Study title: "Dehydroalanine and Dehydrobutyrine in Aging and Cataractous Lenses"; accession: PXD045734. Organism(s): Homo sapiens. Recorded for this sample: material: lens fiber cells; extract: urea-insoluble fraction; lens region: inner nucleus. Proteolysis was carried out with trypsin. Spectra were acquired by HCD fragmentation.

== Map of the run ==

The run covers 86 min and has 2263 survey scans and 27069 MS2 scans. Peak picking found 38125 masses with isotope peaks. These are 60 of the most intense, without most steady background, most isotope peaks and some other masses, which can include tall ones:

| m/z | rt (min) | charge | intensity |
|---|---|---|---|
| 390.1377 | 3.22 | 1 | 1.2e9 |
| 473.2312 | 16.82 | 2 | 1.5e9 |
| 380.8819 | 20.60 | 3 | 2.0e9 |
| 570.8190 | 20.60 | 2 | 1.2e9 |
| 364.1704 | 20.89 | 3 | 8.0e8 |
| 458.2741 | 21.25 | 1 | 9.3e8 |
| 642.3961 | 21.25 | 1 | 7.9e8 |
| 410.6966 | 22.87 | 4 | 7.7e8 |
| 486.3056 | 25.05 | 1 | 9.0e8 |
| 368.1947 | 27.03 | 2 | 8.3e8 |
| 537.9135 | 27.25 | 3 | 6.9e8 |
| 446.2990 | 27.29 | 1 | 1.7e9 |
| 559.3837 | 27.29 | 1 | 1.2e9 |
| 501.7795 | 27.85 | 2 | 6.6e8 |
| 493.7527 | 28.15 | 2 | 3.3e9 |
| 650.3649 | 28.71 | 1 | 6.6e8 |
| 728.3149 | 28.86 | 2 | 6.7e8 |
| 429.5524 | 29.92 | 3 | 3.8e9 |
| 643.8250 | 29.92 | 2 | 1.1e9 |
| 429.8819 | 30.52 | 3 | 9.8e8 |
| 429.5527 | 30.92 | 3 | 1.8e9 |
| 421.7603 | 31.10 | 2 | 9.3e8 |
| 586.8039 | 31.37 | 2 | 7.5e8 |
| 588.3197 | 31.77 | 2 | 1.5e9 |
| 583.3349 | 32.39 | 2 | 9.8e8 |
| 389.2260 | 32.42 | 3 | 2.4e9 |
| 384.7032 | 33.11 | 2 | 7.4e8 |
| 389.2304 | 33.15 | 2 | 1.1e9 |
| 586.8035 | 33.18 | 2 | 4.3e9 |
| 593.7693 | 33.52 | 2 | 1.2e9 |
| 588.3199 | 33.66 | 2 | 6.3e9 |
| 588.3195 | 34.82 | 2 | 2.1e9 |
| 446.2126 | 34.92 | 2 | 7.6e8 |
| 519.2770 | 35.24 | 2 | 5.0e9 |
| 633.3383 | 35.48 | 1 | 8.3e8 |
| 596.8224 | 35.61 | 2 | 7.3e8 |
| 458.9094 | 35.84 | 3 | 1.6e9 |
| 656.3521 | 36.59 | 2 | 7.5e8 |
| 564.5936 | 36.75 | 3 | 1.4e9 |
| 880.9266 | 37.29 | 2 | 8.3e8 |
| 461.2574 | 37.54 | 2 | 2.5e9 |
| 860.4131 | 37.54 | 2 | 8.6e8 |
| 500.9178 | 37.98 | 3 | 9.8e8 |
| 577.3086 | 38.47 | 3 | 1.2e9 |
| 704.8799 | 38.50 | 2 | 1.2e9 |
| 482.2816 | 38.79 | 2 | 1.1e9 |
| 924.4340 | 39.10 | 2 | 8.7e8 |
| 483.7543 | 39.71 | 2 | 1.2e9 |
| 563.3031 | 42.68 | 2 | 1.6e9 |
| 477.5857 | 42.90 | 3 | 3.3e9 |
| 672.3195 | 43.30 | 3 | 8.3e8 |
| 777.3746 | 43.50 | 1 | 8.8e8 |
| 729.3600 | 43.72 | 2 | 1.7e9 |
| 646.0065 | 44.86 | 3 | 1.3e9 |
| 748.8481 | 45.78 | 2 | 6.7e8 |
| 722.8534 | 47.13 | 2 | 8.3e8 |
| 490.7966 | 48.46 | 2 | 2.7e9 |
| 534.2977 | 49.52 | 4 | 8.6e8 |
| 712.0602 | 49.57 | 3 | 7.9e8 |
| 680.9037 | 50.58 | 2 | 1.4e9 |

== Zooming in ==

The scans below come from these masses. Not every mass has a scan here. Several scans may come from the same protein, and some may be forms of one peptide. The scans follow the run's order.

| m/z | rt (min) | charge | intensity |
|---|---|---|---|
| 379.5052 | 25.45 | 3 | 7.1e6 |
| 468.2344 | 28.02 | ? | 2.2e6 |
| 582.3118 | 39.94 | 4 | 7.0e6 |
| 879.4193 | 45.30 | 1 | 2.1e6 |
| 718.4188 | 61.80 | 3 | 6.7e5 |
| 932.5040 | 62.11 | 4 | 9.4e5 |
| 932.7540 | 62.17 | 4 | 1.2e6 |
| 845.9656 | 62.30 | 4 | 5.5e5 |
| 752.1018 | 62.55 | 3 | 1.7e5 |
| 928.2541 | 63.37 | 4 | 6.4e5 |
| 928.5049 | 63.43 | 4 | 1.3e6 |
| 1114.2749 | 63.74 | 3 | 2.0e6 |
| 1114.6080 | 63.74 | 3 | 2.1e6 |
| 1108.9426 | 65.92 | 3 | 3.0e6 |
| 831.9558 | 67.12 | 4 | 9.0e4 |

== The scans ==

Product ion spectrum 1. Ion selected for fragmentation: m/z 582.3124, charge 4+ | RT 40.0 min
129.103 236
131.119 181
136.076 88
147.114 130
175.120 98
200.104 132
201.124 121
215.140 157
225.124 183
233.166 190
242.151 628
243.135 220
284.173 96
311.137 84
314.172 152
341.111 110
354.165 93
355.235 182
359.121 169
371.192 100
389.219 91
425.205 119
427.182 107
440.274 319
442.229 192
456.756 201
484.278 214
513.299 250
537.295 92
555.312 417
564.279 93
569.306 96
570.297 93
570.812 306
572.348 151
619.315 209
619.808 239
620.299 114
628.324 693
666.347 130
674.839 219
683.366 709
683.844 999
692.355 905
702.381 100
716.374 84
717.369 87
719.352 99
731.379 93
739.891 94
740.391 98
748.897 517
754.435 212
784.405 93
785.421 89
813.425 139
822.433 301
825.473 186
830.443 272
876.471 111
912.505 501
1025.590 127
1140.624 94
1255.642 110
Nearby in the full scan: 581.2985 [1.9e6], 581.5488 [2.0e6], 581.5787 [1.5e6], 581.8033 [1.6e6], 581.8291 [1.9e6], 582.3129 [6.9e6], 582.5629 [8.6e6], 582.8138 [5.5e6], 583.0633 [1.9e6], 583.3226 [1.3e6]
Plausible peptides:
1. LQLEAQFLQDDISAAKDRHK, 99%
Assignments:
129.103 236 y1-H2O
131.119 181 ?
136.076 88 ?
147.114 130 y1
175.120 98 ?
200.104 132 internal AQ
201.124 121 internal IS
215.140 157 internal LE-CO
225.124 183 b2-NH3
233.166 190 ?
242.151 628 b2
243.135 220 internal LE
284.173 96 y2
311.137 84 ?
314.172 152 internal LEA
341.111 110 ?
354.165 93 ?
355.235 182 b3
359.121 169 internal QDD
371.192 100 internal QLE
389.219 91 internal QFL
425.205 119 ?
427.182 107 ?
440.274 319 y3
442.229 192 internal QLEA
456.756 201 y8²⁺
484.278 214 b4
513.299 250 y9²⁺
537.295 92 y4-H2O
555.312 417 b5
564.279 93 ?
569.306 96 ?
570.297 93 ?
570.812 306 y10²⁺
572.348 151 ?
619.315 209 y11-H2O²⁺
619.808 239 y11-NH3²⁺
620.299 114 ?
628.324 693 y11²⁺
666.347 130 b6-NH3
674.839 219 ?
683.366 709 ?
683.844 999 y12-NH3²⁺
692.355 905 y12²⁺
702.381 100 ?
716.374 84 ?
717.369 87 ?
719.352 99 ?
731.379 93 ?
739.891 94 y13-H2O²⁺
740.391 98 y13-NH3²⁺
748.897 517 y13²⁺
754.435 212 y6
784.405 93 ?
785.421 89 ?
813.425 139 ?
822.433 301 y14²⁺
825.473 186 y7
830.443 272 b7
876.471 111 ?
912.505 501 y8
1025.590 127 y9
1140.624 94 y10
1255.642 110 y11

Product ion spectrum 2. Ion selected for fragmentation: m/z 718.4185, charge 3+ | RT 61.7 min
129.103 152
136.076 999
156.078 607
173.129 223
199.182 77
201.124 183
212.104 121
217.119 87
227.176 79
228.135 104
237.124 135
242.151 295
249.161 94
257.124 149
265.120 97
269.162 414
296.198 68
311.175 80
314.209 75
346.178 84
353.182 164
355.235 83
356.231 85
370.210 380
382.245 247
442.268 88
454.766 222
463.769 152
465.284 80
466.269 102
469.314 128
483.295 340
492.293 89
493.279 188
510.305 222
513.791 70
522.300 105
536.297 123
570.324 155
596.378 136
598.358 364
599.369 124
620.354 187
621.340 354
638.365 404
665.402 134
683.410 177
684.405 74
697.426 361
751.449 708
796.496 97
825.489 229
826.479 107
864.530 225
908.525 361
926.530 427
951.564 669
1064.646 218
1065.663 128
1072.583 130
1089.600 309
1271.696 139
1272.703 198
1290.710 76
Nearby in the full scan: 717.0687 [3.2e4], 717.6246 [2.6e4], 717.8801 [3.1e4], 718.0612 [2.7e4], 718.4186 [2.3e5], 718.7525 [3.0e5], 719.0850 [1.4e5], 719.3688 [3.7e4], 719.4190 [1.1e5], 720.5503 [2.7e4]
Plausible peptides:
1. KNLLEVQTYISILQQIIH, 99%
Assignments:
129.103 152 ?
136.076 999 immonium Y
156.078 607 y1
173.129 223 internal IS-CO
199.182 77 internal LL-CO
201.124 183 internal IS
212.104 121 ?
217.119 87 ?
227.176 79 internal LL
228.135 104 internal NL
237.124 135 internal TY-CO
242.151 295 internal LQ
249.161 94 ?
257.124 149 internal QQ
265.120 97 internal TY
269.162 414 y2
296.198 68 internal ISI-H2O
311.175 80 y5-NH3²⁺
314.209 75 internal ISI
346.178 84 ?
353.182 164 ?
355.235 83 internal ILQ
356.231 85 b3
370.210 380 internal LQQ
382.245 247 y3
442.268 88 internal SILQ
454.766 222 b8-H2O²⁺
463.769 152 b8²⁺
465.284 80 ?
466.269 102 ?
469.314 128 b4
483.295 340 internal ILQQ
492.293 89 y4-H2O
493.279 188 y4-NH3
510.305 222 y4
513.791 70 ?
522.300 105 ?
536.297 123 b9-H2O²⁺
570.324 155 ?
596.378 136 ?
598.358 364 b5
599.369 124 ?
620.354 187 ?
621.340 354 y5-NH3
638.365 404 y5
665.402 134 ?
683.410 177 ?
684.405 74 ?
697.426 361 b6
751.449 708 y6
796.496 97 ?
825.489 229 b7
826.479 107 ?
864.530 225 y7
908.525 361 b8-H2O
926.530 427 b8
951.564 669 y8
1064.646 218 y9
1065.663 128 ?
1072.583 130 b9-NH3
1089.600 309 b9
1271.696 139 b11-H2O
1272.703 198 b11-NH3
1290.710 76 ?

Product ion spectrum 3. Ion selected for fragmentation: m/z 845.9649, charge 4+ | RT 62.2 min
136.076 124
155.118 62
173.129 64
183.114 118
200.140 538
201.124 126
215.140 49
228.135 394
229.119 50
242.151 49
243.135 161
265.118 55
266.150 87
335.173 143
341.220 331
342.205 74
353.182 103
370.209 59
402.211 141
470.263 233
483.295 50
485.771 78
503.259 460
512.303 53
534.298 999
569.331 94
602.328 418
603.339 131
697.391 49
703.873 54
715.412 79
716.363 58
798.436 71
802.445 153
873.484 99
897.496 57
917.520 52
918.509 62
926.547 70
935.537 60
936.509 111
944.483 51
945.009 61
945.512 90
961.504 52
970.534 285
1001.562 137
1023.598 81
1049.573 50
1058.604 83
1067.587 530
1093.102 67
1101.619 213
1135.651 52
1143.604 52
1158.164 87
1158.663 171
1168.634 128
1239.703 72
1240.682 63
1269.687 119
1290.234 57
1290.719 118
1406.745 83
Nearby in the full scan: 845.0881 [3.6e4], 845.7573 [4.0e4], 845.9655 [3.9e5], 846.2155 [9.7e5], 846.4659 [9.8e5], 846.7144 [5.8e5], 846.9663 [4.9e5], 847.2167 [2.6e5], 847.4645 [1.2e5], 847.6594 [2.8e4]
Plausible peptides:
1. NLLEVQTYISILQQIIH(+57.02)TTPPASIVTSGMR, 25%
2. NLLEVQTYISILQQIIHTTPPASIVTSGM(+57.02)R, 10%
Assignments, assuming the first:
136.076 124 immonium Y
155.118 62 ?
173.129 64 ?
183.114 118 ?
200.140 538 a2
201.124 126 ?
215.140 49 ?
228.135 394 b2
229.119 50 ?
242.151 49 ?
243.135 161 ?
265.118 55 ?
266.150 87 internal PPA
335.173 143 ?
341.220 331 b3
342.205 74 internal LEV
353.182 103 internal PPAS
370.209 59 internal LQQ
402.211 141 ?
470.263 233 b4
483.295 50 internal ILQQ
485.771 78 ?
503.259 460 ?
512.303 53 ?
534.298 999 ?
569.331 94 b5
602.328 418 ?
603.339 131 ?
697.391 49 b6
703.873 54 ?
715.412 79 ?
716.363 58 ?
798.436 71 b7
802.445 153 ?
873.484 99 ?
897.496 57 ?
917.520 52 ?
918.509 62 ?
926.547 70 ?
935.537 60 ?
936.509 111 ?
944.483 51 b8-NH3
945.009 61 ?
945.512 90 ?
961.504 52 b8
970.534 285 ?
1001.562 137 ?
1023.598 81 ?
1049.573 50 ?
1058.604 83 ?
1067.587 530 ?
1093.102 67 ?
1101.619 213 y20-H2O²⁺
1135.651 52 ?
1143.604 52 b10-H2O
1158.164 87 ?
1158.663 171 ?
1168.634 128 ?
1239.703 72 ?
1240.682 63 ?
1269.687 119 ?
1290.234 57 ?
1290.719 118 ?
1406.745 83 ?

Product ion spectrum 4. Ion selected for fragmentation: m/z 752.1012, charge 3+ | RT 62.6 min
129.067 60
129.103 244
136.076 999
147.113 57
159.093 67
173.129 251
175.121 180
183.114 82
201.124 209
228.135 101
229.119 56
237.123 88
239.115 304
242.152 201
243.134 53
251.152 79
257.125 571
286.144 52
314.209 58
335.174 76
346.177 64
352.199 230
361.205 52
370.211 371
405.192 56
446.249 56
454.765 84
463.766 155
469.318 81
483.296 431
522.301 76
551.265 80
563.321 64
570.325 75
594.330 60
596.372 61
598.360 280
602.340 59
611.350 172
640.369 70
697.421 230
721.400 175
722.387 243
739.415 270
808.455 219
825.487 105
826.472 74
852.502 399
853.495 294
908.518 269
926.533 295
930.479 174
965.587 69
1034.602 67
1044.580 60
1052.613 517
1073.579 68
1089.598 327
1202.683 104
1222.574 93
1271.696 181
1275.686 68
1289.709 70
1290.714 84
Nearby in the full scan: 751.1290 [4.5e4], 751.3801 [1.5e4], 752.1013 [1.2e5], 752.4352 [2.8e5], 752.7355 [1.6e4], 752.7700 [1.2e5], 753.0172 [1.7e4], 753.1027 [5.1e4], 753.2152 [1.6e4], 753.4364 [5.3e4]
Compared with scan 2, this peptide measures about 101.05 Da heavier. Recurring here: scan 2's b4, b5, b6, b7, b8, b8²⁺ and b9. Moved by the same mass: that scan's y1 to 257.125 (y2 here), y2 to 370.211 (y3 here), y3 to 483.296 (y4 here), y4 to 611.350 (y5 here), y5 to 739.415 (y6 here).
Plausible peptides:
1. KNLLEVQTYISILQQIIHT, 99%
Assignments:
129.067 60 y2²⁺
129.103 244 ?
136.076 999 immonium Y
147.113 57 ?
159.093 67 ?
173.129 251 internal IS-CO
175.121 180 ?
183.114 82 internal IS-H2O
201.124 209 internal IS
228.135 101 internal NL
229.119 56 internal EV
237.123 88 ?
239.115 304 y2-H2O
242.152 201 y4²⁺
243.134 53 internal LE
251.152 79 internal IH
257.125 571 y2
286.144 52 ?
314.209 58 internal ISI
335.174 76 ?
346.177 64 ?
352.199 230 y3-H2O
361.205 52 y6-H2O²⁺
370.211 371 y3
405.192 56 ?
446.249 56 ?
454.765 84 b8-H2O²⁺
463.766 155 b8²⁺
469.318 81 b4
483.296 431 y4
522.301 76 ?
551.265 80 ?
563.321 64 ?
570.325 75 ?
594.330 60 y5-NH3
596.372 61 ?
598.360 280 b5
602.340 59 ?
611.350 172 y5
640.369 70 ?
697.421 230 b6
721.400 175 y6-H2O
722.387 243 y6-NH3
739.415 270 y6
808.455 219 b7-NH3
825.487 105 b7
826.472 74 ?
852.502 399 y7
853.495 294 ?
908.518 269 b8-H2O
926.533 295 b8
930.479 174 ?
965.587 69 y8
1034.602 67 y9-H2O
1044.580 60 ?
1052.613 517 y9
1073.579 68 ?
1089.598 327 b9
1202.683 104 b10
1222.574 93 ?
1271.696 181 b11-H2O
1275.686 68 ?
1289.709 70 b11
1290.714 84 b11 isotope

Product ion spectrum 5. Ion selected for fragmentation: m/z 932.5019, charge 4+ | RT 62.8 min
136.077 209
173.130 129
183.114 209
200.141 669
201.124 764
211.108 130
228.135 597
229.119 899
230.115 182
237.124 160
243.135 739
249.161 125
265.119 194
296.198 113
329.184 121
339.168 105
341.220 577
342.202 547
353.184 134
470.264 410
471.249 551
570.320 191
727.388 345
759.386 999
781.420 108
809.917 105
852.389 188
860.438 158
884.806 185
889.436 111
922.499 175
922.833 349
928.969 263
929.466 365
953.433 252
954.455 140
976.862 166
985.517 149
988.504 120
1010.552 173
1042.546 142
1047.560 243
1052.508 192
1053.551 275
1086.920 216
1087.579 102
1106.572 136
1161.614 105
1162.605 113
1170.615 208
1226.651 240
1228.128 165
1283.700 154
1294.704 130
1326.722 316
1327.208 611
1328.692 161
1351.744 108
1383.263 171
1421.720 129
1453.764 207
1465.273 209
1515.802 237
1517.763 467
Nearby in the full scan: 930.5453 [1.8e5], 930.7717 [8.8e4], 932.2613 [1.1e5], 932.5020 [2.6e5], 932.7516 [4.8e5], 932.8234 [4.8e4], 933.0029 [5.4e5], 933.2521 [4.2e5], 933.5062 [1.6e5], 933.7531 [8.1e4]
Plausible peptides:
1. NLLEVQTYISILQQ(+0.98)IIHTTPPASIVTSGM(+15.99)REEK, 55%
Assignments:
136.077 209 immonium Y
173.130 129 internal IS-CO
183.114 209 internal IS-H2O
200.141 669 a2
201.124 764 internal IS
211.108 130 b2-NH3
228.135 597 b2
229.119 899 internal EV
230.115 182 internal QT
237.124 160 internal TY-CO
243.135 739 internal LE
249.161 125 ?
265.119 194 internal TY
296.198 113 ?
329.184 121 internal VQT
339.168 105 ?
341.220 577 b3
342.202 547 internal LEV
353.184 134 internal PPAS
470.264 410 b4
471.249 551 ?
570.320 191 ?
727.388 345 y14-CH4SO²⁺
759.386 999 y14²⁺
781.420 108 b7-NH3
809.917 105 y15²⁺
852.389 188 y7
860.438 158 y16²⁺
884.806 185 ?
889.436 111 y8-CH4SO
922.499 175 ?
922.833 349 y25³⁺
928.969 263 y17²⁺
929.466 365 y17²⁺ isotope
953.433 252 y8
954.455 140 ?
976.862 166 ?
985.517 149 y18²⁺
988.504 120 y9-CH4SO
1010.552 173 ?
1042.546 142 ?
1047.560 243 ?
1052.508 192 y9
1053.551 275 y28³⁺
1086.920 216 ?
1087.579 102 ?
1106.572 136 y20²⁺
1161.614 105 b10
1162.605 113 ?
1170.615 208 y21²⁺
1226.651 240 ?
1228.128 165 ?
1283.700 154 y23²⁺
1294.704 130 ?
1326.722 316 ?
1327.208 611 y24²⁺
1328.692 161 ?
1351.744 108 ?
1383.263 171 ?
1421.720 129 ?
1453.764 207 y14-CH4SO
1465.273 209 y26²⁺
1515.802 237 y27²⁺
1517.763 467 y14

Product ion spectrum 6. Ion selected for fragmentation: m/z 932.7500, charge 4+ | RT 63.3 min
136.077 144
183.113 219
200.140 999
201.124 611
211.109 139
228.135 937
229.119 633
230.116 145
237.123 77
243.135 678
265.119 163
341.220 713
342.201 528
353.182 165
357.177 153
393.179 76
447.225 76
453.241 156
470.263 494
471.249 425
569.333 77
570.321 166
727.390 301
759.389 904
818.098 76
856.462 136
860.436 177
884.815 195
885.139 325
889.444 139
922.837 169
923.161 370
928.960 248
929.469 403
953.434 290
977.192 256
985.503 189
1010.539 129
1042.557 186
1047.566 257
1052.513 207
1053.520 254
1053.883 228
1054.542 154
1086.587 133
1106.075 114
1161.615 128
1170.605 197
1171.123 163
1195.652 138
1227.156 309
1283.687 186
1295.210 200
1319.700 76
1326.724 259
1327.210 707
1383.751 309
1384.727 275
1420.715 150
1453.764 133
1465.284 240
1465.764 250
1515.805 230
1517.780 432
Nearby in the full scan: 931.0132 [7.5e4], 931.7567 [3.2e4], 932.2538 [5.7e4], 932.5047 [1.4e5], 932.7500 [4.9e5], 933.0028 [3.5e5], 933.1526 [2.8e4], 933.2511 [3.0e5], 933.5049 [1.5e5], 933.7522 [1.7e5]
Plausible peptides:
1. NLLEVQTYISILQ(+0.98)QIIHTTPPASIVTSGM(+15.99)REEK at M+1, 90%
Assignments:
136.077 144 immonium Y
183.113 219 internal IS-H2O
200.140 999 a2
201.124 611 internal IS
211.109 139 b2-NH3
228.135 937 b2
229.119 633 internal EV
230.116 145 internal QT
237.123 77 internal TY-CO
243.135 678 internal LE
265.119 163 internal TY
341.220 713 b3
342.201 528 ?
353.182 165 internal PPAS
357.177 153 internal EVQ
393.179 76 internal QTY
447.225 76 ?
453.241 156 b4-NH3
470.263 494 b4
471.249 425 ?
569.333 77 b5
570.321 166 ?
727.390 301 y14-CH4SO²⁺
759.389 904 y14²⁺
818.098 76 ?
856.462 136 ?
860.436 177 y16²⁺
884.815 195 ?
885.139 325 y24³⁺
889.444 139 y8-CH4SO
922.837 169 y25³⁺
923.161 370 ?
928.960 248 y17²⁺
929.469 403 y17²⁺ isotope
953.434 290 y8
977.192 256 y26³⁺
985.503 189 y18²⁺
1010.539 129 ?
1042.557 186 ?
1047.566 257 ?
1052.513 207 y9
1053.520 254 y9 isotope
1053.883 228 ?
1054.542 154 ?
1086.587 133 y29³⁺
1106.075 114 y20²⁺
1161.615 128 b10
1170.605 197 y21²⁺
1171.123 163 ?
1195.652 138 ?
1227.156 309 y22²⁺
1283.687 186 y23²⁺
1295.210 200 y24-CH4SO²⁺
1319.700 76 ?
1326.724 259 ?
1327.210 707 y24²⁺
1383.751 309 y25²⁺
1384.727 275 ?
1420.715 150 y13
1453.764 133 y14-CH4SO
1465.284 240 y26²⁺
1465.764 250 ?
1515.805 230 y27²⁺
1517.780 432 y14

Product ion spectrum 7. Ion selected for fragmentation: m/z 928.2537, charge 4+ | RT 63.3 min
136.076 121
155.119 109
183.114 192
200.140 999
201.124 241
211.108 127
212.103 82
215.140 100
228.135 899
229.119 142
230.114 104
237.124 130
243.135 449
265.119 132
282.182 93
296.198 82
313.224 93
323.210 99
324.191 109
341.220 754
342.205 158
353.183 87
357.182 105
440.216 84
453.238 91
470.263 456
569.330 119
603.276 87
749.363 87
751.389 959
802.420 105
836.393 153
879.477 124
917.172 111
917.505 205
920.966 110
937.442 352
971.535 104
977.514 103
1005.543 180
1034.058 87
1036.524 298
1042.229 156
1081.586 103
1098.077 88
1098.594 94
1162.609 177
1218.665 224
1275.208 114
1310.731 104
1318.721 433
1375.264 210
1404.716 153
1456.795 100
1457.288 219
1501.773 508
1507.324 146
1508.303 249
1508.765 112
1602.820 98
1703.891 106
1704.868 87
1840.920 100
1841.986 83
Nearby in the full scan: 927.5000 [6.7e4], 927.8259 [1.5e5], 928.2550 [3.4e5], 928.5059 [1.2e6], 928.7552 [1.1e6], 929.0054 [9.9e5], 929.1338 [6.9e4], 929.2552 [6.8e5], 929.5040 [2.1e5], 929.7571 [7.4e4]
Plausible peptides:
1. NLLEVQTYISILQQIIHTTPPASIVTSGMREEK, 99%
Assignments:
136.076 121 immonium Y
155.119 109 ?
183.114 192 internal IS-H2O
200.140 999 a2
201.124 241 internal IS
211.108 127 b2-NH3
212.103 82 internal QT-H2O
215.140 100 internal LE-CO
228.135 899 b2
229.119 142 internal EV
230.114 104 internal QT
237.124 130 internal TY-CO
243.135 449 internal LE
265.119 132 internal TY
282.182 93 ?
296.198 82 ?
313.224 93 a3
323.210 99 b3-H2O
324.191 109 b3-NH3
341.220 754 b3
342.205 158 internal LEV
353.183 87 internal PPAS
357.182 105 ?
440.216 84 ?
453.238 91 b4-NH3
470.263 456 b4
569.330 119 b5
603.276 87 ?
749.363 87 y6
751.389 959 y14²⁺
802.420 105 ?
836.393 153 y7
879.477 124 y24³⁺
917.172 111 y25³⁺
917.505 205 y25³⁺ isotope
920.966 110 y17²⁺
937.442 352 y8
971.535 104 y26³⁺
977.514 103 y18²⁺
1005.543 180 ?
1034.058 87 y19²⁺
1036.524 298 y9
1042.229 156 ?
1081.586 103 ?
1098.077 88 y20²⁺
1098.594 94 ?
1162.609 177 ?
1218.665 224 y22²⁺
1275.208 114 y23²⁺
1310.731 104 ?
1318.721 433 y24²⁺
1375.264 210 y25²⁺
1404.716 153 y13
1456.795 100 y26²⁺
1457.288 219 y26²⁺ isotope
1501.773 508 y14
1507.324 146 y27²⁺
1508.303 249 ?
1508.765 112 ?
1602.820 98 y15
1703.891 106 y16
1704.868 87 ?
1840.920 100 y17
1841.986 83 ?

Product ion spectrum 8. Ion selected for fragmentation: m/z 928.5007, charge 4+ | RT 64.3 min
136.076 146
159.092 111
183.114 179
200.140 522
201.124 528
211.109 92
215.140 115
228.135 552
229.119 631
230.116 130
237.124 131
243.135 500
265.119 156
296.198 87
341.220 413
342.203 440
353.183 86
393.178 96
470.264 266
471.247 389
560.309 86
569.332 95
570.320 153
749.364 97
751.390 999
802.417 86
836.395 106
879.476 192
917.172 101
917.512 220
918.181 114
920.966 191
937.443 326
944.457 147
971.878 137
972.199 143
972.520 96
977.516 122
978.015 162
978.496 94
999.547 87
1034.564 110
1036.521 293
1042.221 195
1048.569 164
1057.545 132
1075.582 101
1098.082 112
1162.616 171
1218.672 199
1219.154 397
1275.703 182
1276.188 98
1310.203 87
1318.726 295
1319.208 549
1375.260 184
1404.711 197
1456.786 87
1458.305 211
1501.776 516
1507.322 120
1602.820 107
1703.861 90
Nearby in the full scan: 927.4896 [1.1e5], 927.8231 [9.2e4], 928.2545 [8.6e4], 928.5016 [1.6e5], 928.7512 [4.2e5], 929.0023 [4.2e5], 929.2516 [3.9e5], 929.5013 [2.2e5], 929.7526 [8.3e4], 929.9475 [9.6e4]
Plausible peptides:
1. NLLEVQTYISILQ(+0.98)QIIHTTPPASIVTSGMREEK, 35%
2. NLLEVQ(+0.98)TYISILQQIIHTTPPASIVTSGMREEK, 35%
3. N(+0.98)LLEVQTYISILQQIIHTTPPASIVTSGMREEK, 20%
Assignments, assuming the first:
136.076 146 immonium Y
159.092 111 ?
183.114 179 internal IS-H2O
200.140 522 a2
201.124 528 internal IS
211.109 92 b2-NH3
215.140 115 internal LE-CO
228.135 552 b2
229.119 631 internal EV
230.116 130 internal QT
237.124 131 internal TY-CO
243.135 500 internal LE
265.119 156 internal TY
296.198 87 ?
341.220 413 b3
342.203 440 internal LEV
353.183 86 internal PPAS
393.178 96 internal QTY
470.264 266 b4
471.247 389 ?
560.309 86 ?
569.332 95 b5
570.320 153 ?
749.364 97 y6
751.390 999 y14²⁺
802.417 86 ?
836.395 106 y7
879.476 192 ?
917.172 101 ?
917.512 220 y25³⁺
918.181 114 ?
920.966 191 y17²⁺
937.443 326 y8
944.457 147 ?
971.878 137 ?
972.199 143 ?
972.520 96 ?
977.516 122 y18²⁺
978.015 162 y18²⁺ isotope
978.496 94 ?
999.547 87 ?
1034.564 110 ?
1036.521 293 y9
1042.221 195 ?
1048.569 164 ?
1057.545 132 ?
1075.582 101 ?
1098.082 112 y20²⁺
1162.616 171 y21²⁺
1218.672 199 ?
1219.154 397 y22²⁺
1275.703 182 y23²⁺
1276.188 98 ?
1310.203 87 y24-H2O²⁺
1318.726 295 ?
1319.208 549 y24²⁺
1375.260 184 ?
1404.711 197 y13
1456.786 87 ?
1458.305 211 ?
1501.776 516 y14
1507.322 120 ?
1602.820 107 y15
1703.861 90 y16

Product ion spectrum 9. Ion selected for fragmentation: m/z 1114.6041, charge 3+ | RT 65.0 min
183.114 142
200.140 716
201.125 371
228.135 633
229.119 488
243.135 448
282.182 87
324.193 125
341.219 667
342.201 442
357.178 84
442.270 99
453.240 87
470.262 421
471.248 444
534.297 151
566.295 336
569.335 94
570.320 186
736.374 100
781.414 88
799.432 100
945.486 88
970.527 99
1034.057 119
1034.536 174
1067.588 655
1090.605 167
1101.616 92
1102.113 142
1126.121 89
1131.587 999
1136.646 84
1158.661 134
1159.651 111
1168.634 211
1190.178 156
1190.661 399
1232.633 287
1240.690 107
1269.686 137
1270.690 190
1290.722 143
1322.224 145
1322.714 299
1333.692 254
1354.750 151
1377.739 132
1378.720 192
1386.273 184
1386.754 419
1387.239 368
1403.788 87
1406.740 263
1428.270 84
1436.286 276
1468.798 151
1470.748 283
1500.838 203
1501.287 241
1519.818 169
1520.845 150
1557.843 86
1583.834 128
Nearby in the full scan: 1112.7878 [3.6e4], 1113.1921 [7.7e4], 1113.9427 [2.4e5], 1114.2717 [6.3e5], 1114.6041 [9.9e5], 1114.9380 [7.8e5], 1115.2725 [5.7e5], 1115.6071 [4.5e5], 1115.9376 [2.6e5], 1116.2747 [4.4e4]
Plausible peptides:
1. NLLEVQTYISILQ(+0.98)QIIHTTPPASIVTSGM(+15.99)R at M+1, 65%
2. NLLEVQ(+0.98)TYISILQ(+0.98)QIIHTTPPASIVTSGM(+15.99)R, 5%
3. NLLEVQ(+0.98)TYISILQQ(+0.98)IIHTTPPASIVTSGM(+15.99)R, 5%
Assignments, assuming the first:
183.114 142 internal IS-H2O
200.140 716 a2
201.125 371 internal IS
228.135 633 b2
229.119 488 internal EV
243.135 448 internal LE
282.182 87 ?
324.193 125 b3-NH3
341.219 667 b3
342.201 442 ?
357.178 84 internal EVQ
442.270 99 a4
453.240 87 b4-NH3
470.262 421 b4
471.248 444 ?
534.297 151 y11-CH4SO²⁺
566.295 336 y11²⁺
569.335 94 b5
570.320 186 ?
736.374 100 ?
781.414 88 b7-NH3
799.432 100 ?
945.486 88 ?
970.527 99 ?
1034.057 119 y19²⁺
1034.536 174 y10
1067.588 655 y11-CH4SO
1090.605 167 y20²⁺
1101.616 92 ?
1102.113 142 ?
1126.121 89 ?
1131.587 999 y11
1136.646 84 ?
1158.661 134 y22-CH4SO²⁺
1159.651 111 ?
1168.634 211 y12-CH4SO
1190.178 156 ?
1190.661 399 y22²⁺
1232.633 287 y12
1240.690 107 ?
1269.686 137 y13-CH4SO
1270.690 190 y13-CH4SO isotope
1290.722 143 y24-CH4SO²⁺
1322.224 145 ?
1322.714 299 y24²⁺
1333.692 254 y13
1354.750 151 y25-CH4SO²⁺
1377.739 132 y25-H2O²⁺
1378.720 192 ?
1386.273 184 ?
1386.754 419 y25²⁺
1387.239 368 ?
1403.788 87 ?
1406.740 263 y14-CH4SO
1428.270 84 ?
1436.286 276 y26²⁺
1468.798 151 ?
1470.748 283 y14
1500.838 203 ?
1501.287 241 ?
1519.818 169 ?
1520.845 150 ?
1557.843 86 ?
1583.834 128 y15

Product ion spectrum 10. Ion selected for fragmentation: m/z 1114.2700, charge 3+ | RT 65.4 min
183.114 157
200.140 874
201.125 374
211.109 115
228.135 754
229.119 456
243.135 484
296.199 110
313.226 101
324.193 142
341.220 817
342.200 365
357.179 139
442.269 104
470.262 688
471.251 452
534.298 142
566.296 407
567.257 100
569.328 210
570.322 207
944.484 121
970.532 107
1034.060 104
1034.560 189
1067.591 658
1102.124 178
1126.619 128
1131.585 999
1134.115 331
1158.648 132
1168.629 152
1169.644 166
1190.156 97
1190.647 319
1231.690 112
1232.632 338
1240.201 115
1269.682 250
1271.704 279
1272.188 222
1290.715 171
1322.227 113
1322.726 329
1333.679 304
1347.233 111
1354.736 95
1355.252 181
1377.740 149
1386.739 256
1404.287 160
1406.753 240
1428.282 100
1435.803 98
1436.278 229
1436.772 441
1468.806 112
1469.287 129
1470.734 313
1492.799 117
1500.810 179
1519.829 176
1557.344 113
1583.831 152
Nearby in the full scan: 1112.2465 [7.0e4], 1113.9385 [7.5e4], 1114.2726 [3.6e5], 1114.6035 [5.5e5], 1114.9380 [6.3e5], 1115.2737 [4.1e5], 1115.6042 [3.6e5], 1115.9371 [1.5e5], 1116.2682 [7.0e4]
Against scan 7, this peptide measures about 369.20 Da lighter. Shared peaks include that scan's b2, b3, b4 and b5. Moved by the same mass, divided by the ion's charge: scan 7's y22²⁺ to 1034.060 (y19²⁺ here), y24²⁺ to 1134.115 (y21²⁺ here), y25²⁺ to 1190.647 (y22²⁺ here), y26²⁺ to 1272.188 (y23²⁺ here), y27²⁺ to 1322.726 (y24²⁺ here).
Plausible peptides:
1. NLLEVQTYISILQ(+0.98)QIIHTTPPASIVTSGM(+15.99)R, 55%
2. NLLEVQTYISILQQ(+0.98)IIHTTPPASIVTSGM(+15.99)R, 40%
Assignments, assuming the first:
183.114 157 internal IS-H2O
200.140 874 a2
201.125 374 internal IS
211.109 115 b2-NH3
228.135 754 b2
229.119 456 internal EV
243.135 484 internal LE
296.199 110 ?
313.226 101 a3
324.193 142 b3-NH3
341.220 817 b3
342.200 365 ?
357.179 139 internal EVQ
442.269 104 a4
470.262 688 b4
471.251 452 ?
534.298 142 y11-CH4SO²⁺
566.296 407 y11²⁺
567.257 100 y5
569.328 210 b5
570.322 207 ?
944.484 121 b8-NH3
970.532 107 y10-CH4SO
1034.060 104 y19²⁺
1034.560 189 y19²⁺ isotope
1067.591 658 y11-CH4SO
1102.124 178 ?
1126.619 128 ?
1131.585 999 y11
1134.115 331 y21²⁺
1158.648 132 y22-CH4SO²⁺
1168.629 152 y12-CH4SO
1169.644 166 ?
1190.156 97 ?
1190.647 319 y22²⁺
1231.690 112 ?
1232.632 338 y12
1240.201 115 ?
1269.682 250 y13-CH4SO
1271.704 279 ?
1272.188 222 y23²⁺
1290.715 171 y24-CH4SO²⁺
1322.227 113 ?
1322.726 329 y24²⁺
1333.679 304 y13
1347.233 111 ?
1354.736 95 y25-CH4SO²⁺
1355.252 181 ?
1377.740 149 y25-H2O²⁺
1386.739 256 y25²⁺
1404.287 160 ?
1406.753 240 y14-CH4SO
1428.282 100 ?
1435.803 98 ?
1436.278 229 y26²⁺
1436.772 441 y26²⁺ isotope
1468.806 112 ?
1469.287 129 ?
1470.734 313 y14
1492.799 117 ?
1500.810 179 y27²⁺
1519.829 176 y15-CH4SO
1557.344 113 y28²⁺
1583.831 152 y15

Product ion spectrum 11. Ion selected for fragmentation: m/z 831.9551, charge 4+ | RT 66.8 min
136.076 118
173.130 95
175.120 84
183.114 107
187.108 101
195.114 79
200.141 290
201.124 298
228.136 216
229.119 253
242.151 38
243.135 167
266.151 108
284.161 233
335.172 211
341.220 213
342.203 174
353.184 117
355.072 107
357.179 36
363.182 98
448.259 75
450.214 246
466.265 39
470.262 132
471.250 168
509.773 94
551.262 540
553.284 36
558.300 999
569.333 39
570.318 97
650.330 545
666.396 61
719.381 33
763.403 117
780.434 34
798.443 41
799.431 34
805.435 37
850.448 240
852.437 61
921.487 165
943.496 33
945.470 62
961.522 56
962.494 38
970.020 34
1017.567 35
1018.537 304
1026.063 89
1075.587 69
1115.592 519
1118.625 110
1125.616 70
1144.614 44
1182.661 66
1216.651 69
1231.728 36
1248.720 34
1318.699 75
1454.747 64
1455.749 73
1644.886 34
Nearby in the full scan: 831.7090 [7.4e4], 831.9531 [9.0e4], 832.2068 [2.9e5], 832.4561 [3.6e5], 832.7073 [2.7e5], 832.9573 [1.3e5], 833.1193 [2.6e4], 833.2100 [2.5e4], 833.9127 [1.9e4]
Plausible peptides:
1. NLLEVQTYISILQ(+0.98)QIIHTTPPASIVTSGMR, 35%
2. NLLEVQTYISILQQ(+0.98)IIHTTPPASIVTSGMR, 35%
3. N(+0.98)LLEVQTYISILQQIIHTTPPASIVTSGMR, 10%
Assignments, assuming the first:
136.076 118 immonium Y
173.130 95 internal IS-CO
175.120 84 y1
183.114 107 internal IS-H2O
187.108 101 ?
195.114 79 internal PP
200.141 290 a2
201.124 298 internal IS
228.136 216 b2
229.119 253 internal EV
242.151 38 internal QI
243.135 167 internal LE
266.151 108 internal PPA
284.161 233 ?
335.172 211 ?
341.220 213 b3
342.203 174 internal LEV
353.184 117 internal PPAS
355.072 107 ?
357.179 36 internal EVQ
363.182 98 y3
448.259 75 ?
450.214 246 y4
466.265 39 internal PPASI
470.262 132 b4
471.250 168 ?
509.773 94 y10²⁺
551.262 540 y5
553.284 36 ?
558.300 999 y11²⁺
569.333 39 b5
570.318 97 ?
650.330 545 y6
666.396 61 ?
719.381 33 ?
763.403 117 ?
780.434 34 b7-H2O
798.443 41 b7
799.431 34 ?
805.435 37 ?
850.448 240 y8
852.437 61 ?
921.487 165 y9
943.496 33 b8-H2O
945.470 62 ?
961.522 56 ?
962.494 38 ?
970.020 34 ?
1017.567 35 ?
1018.537 304 y10
1026.063 89 y19²⁺
1075.587 69 ?
1115.592 519 y11
1118.625 110 ?
1125.616 70 ?
1144.614 44 ?
1182.661 66 y22²⁺
1216.651 69 y12
1231.728 36 ?
1248.720 34 ?
1318.699 75 ?
1454.747 64 y14
1455.749 73 y14 isotope
1644.886 34 b14

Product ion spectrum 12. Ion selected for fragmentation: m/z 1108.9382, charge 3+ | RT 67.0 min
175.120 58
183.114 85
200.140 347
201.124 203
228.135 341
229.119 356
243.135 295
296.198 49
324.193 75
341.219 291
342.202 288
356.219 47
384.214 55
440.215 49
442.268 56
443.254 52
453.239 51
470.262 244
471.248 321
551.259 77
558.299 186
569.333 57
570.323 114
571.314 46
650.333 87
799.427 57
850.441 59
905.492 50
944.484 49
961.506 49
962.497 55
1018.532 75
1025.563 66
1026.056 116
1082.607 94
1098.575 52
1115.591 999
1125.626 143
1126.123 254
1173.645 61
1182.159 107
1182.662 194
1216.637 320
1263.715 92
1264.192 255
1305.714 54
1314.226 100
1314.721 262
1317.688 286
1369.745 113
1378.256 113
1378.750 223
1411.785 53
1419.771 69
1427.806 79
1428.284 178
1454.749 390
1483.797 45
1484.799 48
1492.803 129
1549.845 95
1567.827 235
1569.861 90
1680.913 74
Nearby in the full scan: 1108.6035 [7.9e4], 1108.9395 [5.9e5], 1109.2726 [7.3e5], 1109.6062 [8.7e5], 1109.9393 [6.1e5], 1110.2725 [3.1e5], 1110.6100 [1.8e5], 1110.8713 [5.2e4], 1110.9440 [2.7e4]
Relative to scan 7, the neutral mass is about 385.19 Da lighter. The peaks in common include scan 7's b2, b3, b4 and b5. Moved by the same mass, divided by the ion's charge: that scan's y20²⁺ to 905.492 (y17²⁺ here), y22²⁺ to 1026.056 (y19²⁺ here), y23²⁺ to 1082.607 (y20²⁺ here), y24²⁺ to 1126.123 (y21²⁺ here), y25²⁺ to 1182.662 (y22²⁺ here).
Plausible peptides:
1. NLLEVQTYISILQQ(+0.98)IIHTTPPASIVTSGMR, 55%
2. NLLEVQTYISILQ(+0.98)QIIHTTPPASIVTSGMR, 30%
3. NLLEVQ(+0.98)TYISILQQIIHTTPPASIVTSGMR, 10%
Assignments, assuming the first:
175.120 58 y1
183.114 85 internal IS-H2O
200.140 347 a2
201.124 203 internal IS
228.135 341 b2
229.119 356 internal EV
243.135 295 internal LE
296.198 49 ?
324.193 75 b3-NH3
341.219 291 b3
342.202 288 internal LEV
356.219 47 internal LLE
384.214 55 ?
440.215 49 ?
442.268 56 a4
443.254 52 ?
453.239 51 b4-NH3
470.262 244 b4
471.248 321 ?
551.259 77 y5
558.299 186 y11²⁺
569.333 57 b5
570.323 114 ?
571.314 46 ?
650.333 87 y6
799.427 57 ?
850.441 59 y8
905.492 50 y17²⁺
944.484 49 b8-NH3
961.506 49 b8
962.497 55 ?
1018.532 75 y10
1025.563 66 ?
1026.056 116 y19²⁺
1082.607 94 y20²⁺
1098.575 52 y11-NH3
1115.591 999 y11
1125.626 143 ?
1126.123 254 y21²⁺
1173.645 61 y22-H2O²⁺
1182.159 107 ?
1182.662 194 y22²⁺
1216.637 320 y12
1263.715 92 ?
1264.192 255 y23²⁺
1305.714 54 y24-H2O²⁺
1314.226 100 ?
1314.721 262 y24²⁺
1317.688 286 y13
1369.745 113 y25-H2O²⁺
1378.256 113 ?
1378.750 223 y25²⁺
1411.785 53 ?
1419.771 69 y26-NH3²⁺
1427.806 79 ?
1428.284 178 y26²⁺
1454.749 390 y14
1483.797 45 y27-H2O²⁺
1484.799 48 ?
1492.803 129 y27²⁺
1549.845 95 y15-H2O
1567.827 235 y15
1569.861 90 ?
1680.913 74 y16

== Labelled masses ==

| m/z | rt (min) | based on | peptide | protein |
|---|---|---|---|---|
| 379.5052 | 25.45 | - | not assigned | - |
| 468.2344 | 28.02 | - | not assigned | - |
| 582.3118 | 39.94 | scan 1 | LQLEAQFLQDDISAAKDRHK | BFSP1 |
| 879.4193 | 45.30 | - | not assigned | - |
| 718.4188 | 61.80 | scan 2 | KNLLEVQTYISILQQIIH | BFSP1 |
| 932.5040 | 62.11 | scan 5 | NLLEVQTYISILQQ(+0.98)IIHTTPPASIVTSGM(+15.99)REEK (uncertain) | BFSP1, if the peptide is right |
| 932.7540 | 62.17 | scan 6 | NLLEVQTYISILQ(+0.98)QIIHTTPPASIVTSGM(+15.99)REEK at M+1 | BFSP1 |
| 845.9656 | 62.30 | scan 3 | NLLEVQTYISILQQIIH(+57.02)TTPPASIVTSGMR (only a guess) | BFSP1, if the peptide is right |
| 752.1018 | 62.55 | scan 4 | KNLLEVQTYISILQQIIHT | BFSP1 |
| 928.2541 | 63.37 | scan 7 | NLLEVQTYISILQQIIHTTPPASIVTSGMREEK | BFSP1 |
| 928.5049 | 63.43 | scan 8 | NLLEVQTYISILQ(+0.98)QIIHTTPPASIVTSGMREEK (site uncertain) | BFSP1 |
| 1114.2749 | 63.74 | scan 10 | NLLEVQTYISILQ(+0.98)QIIHTTPPASIVTSGM(+15.99)R (site uncertain) | BFSP1 |
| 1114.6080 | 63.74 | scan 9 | NLLEVQTYISILQ(+0.98)QIIHTTPPASIVTSGM(+15.99)R at M+1 (uncertain) | BFSP1, if the peptide is right |
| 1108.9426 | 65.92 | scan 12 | NLLEVQTYISILQQ(+0.98)IIHTTPPASIVTSGMR (site uncertain) | BFSP1 |
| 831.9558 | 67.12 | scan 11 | NLLEVQTYISILQ(+0.98)QIIHTTPPASIVTSGMR (site uncertain) | BFSP1 |

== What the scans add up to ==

- Scans 1, 2, 4, 6, 7, 8, 10, 11 and 12: 5 peptides of Filensin (BFSP1, Q12934). These scans cover residues 158-211 of its 665 residues. Scans 3, 5 and 9 may belong here too.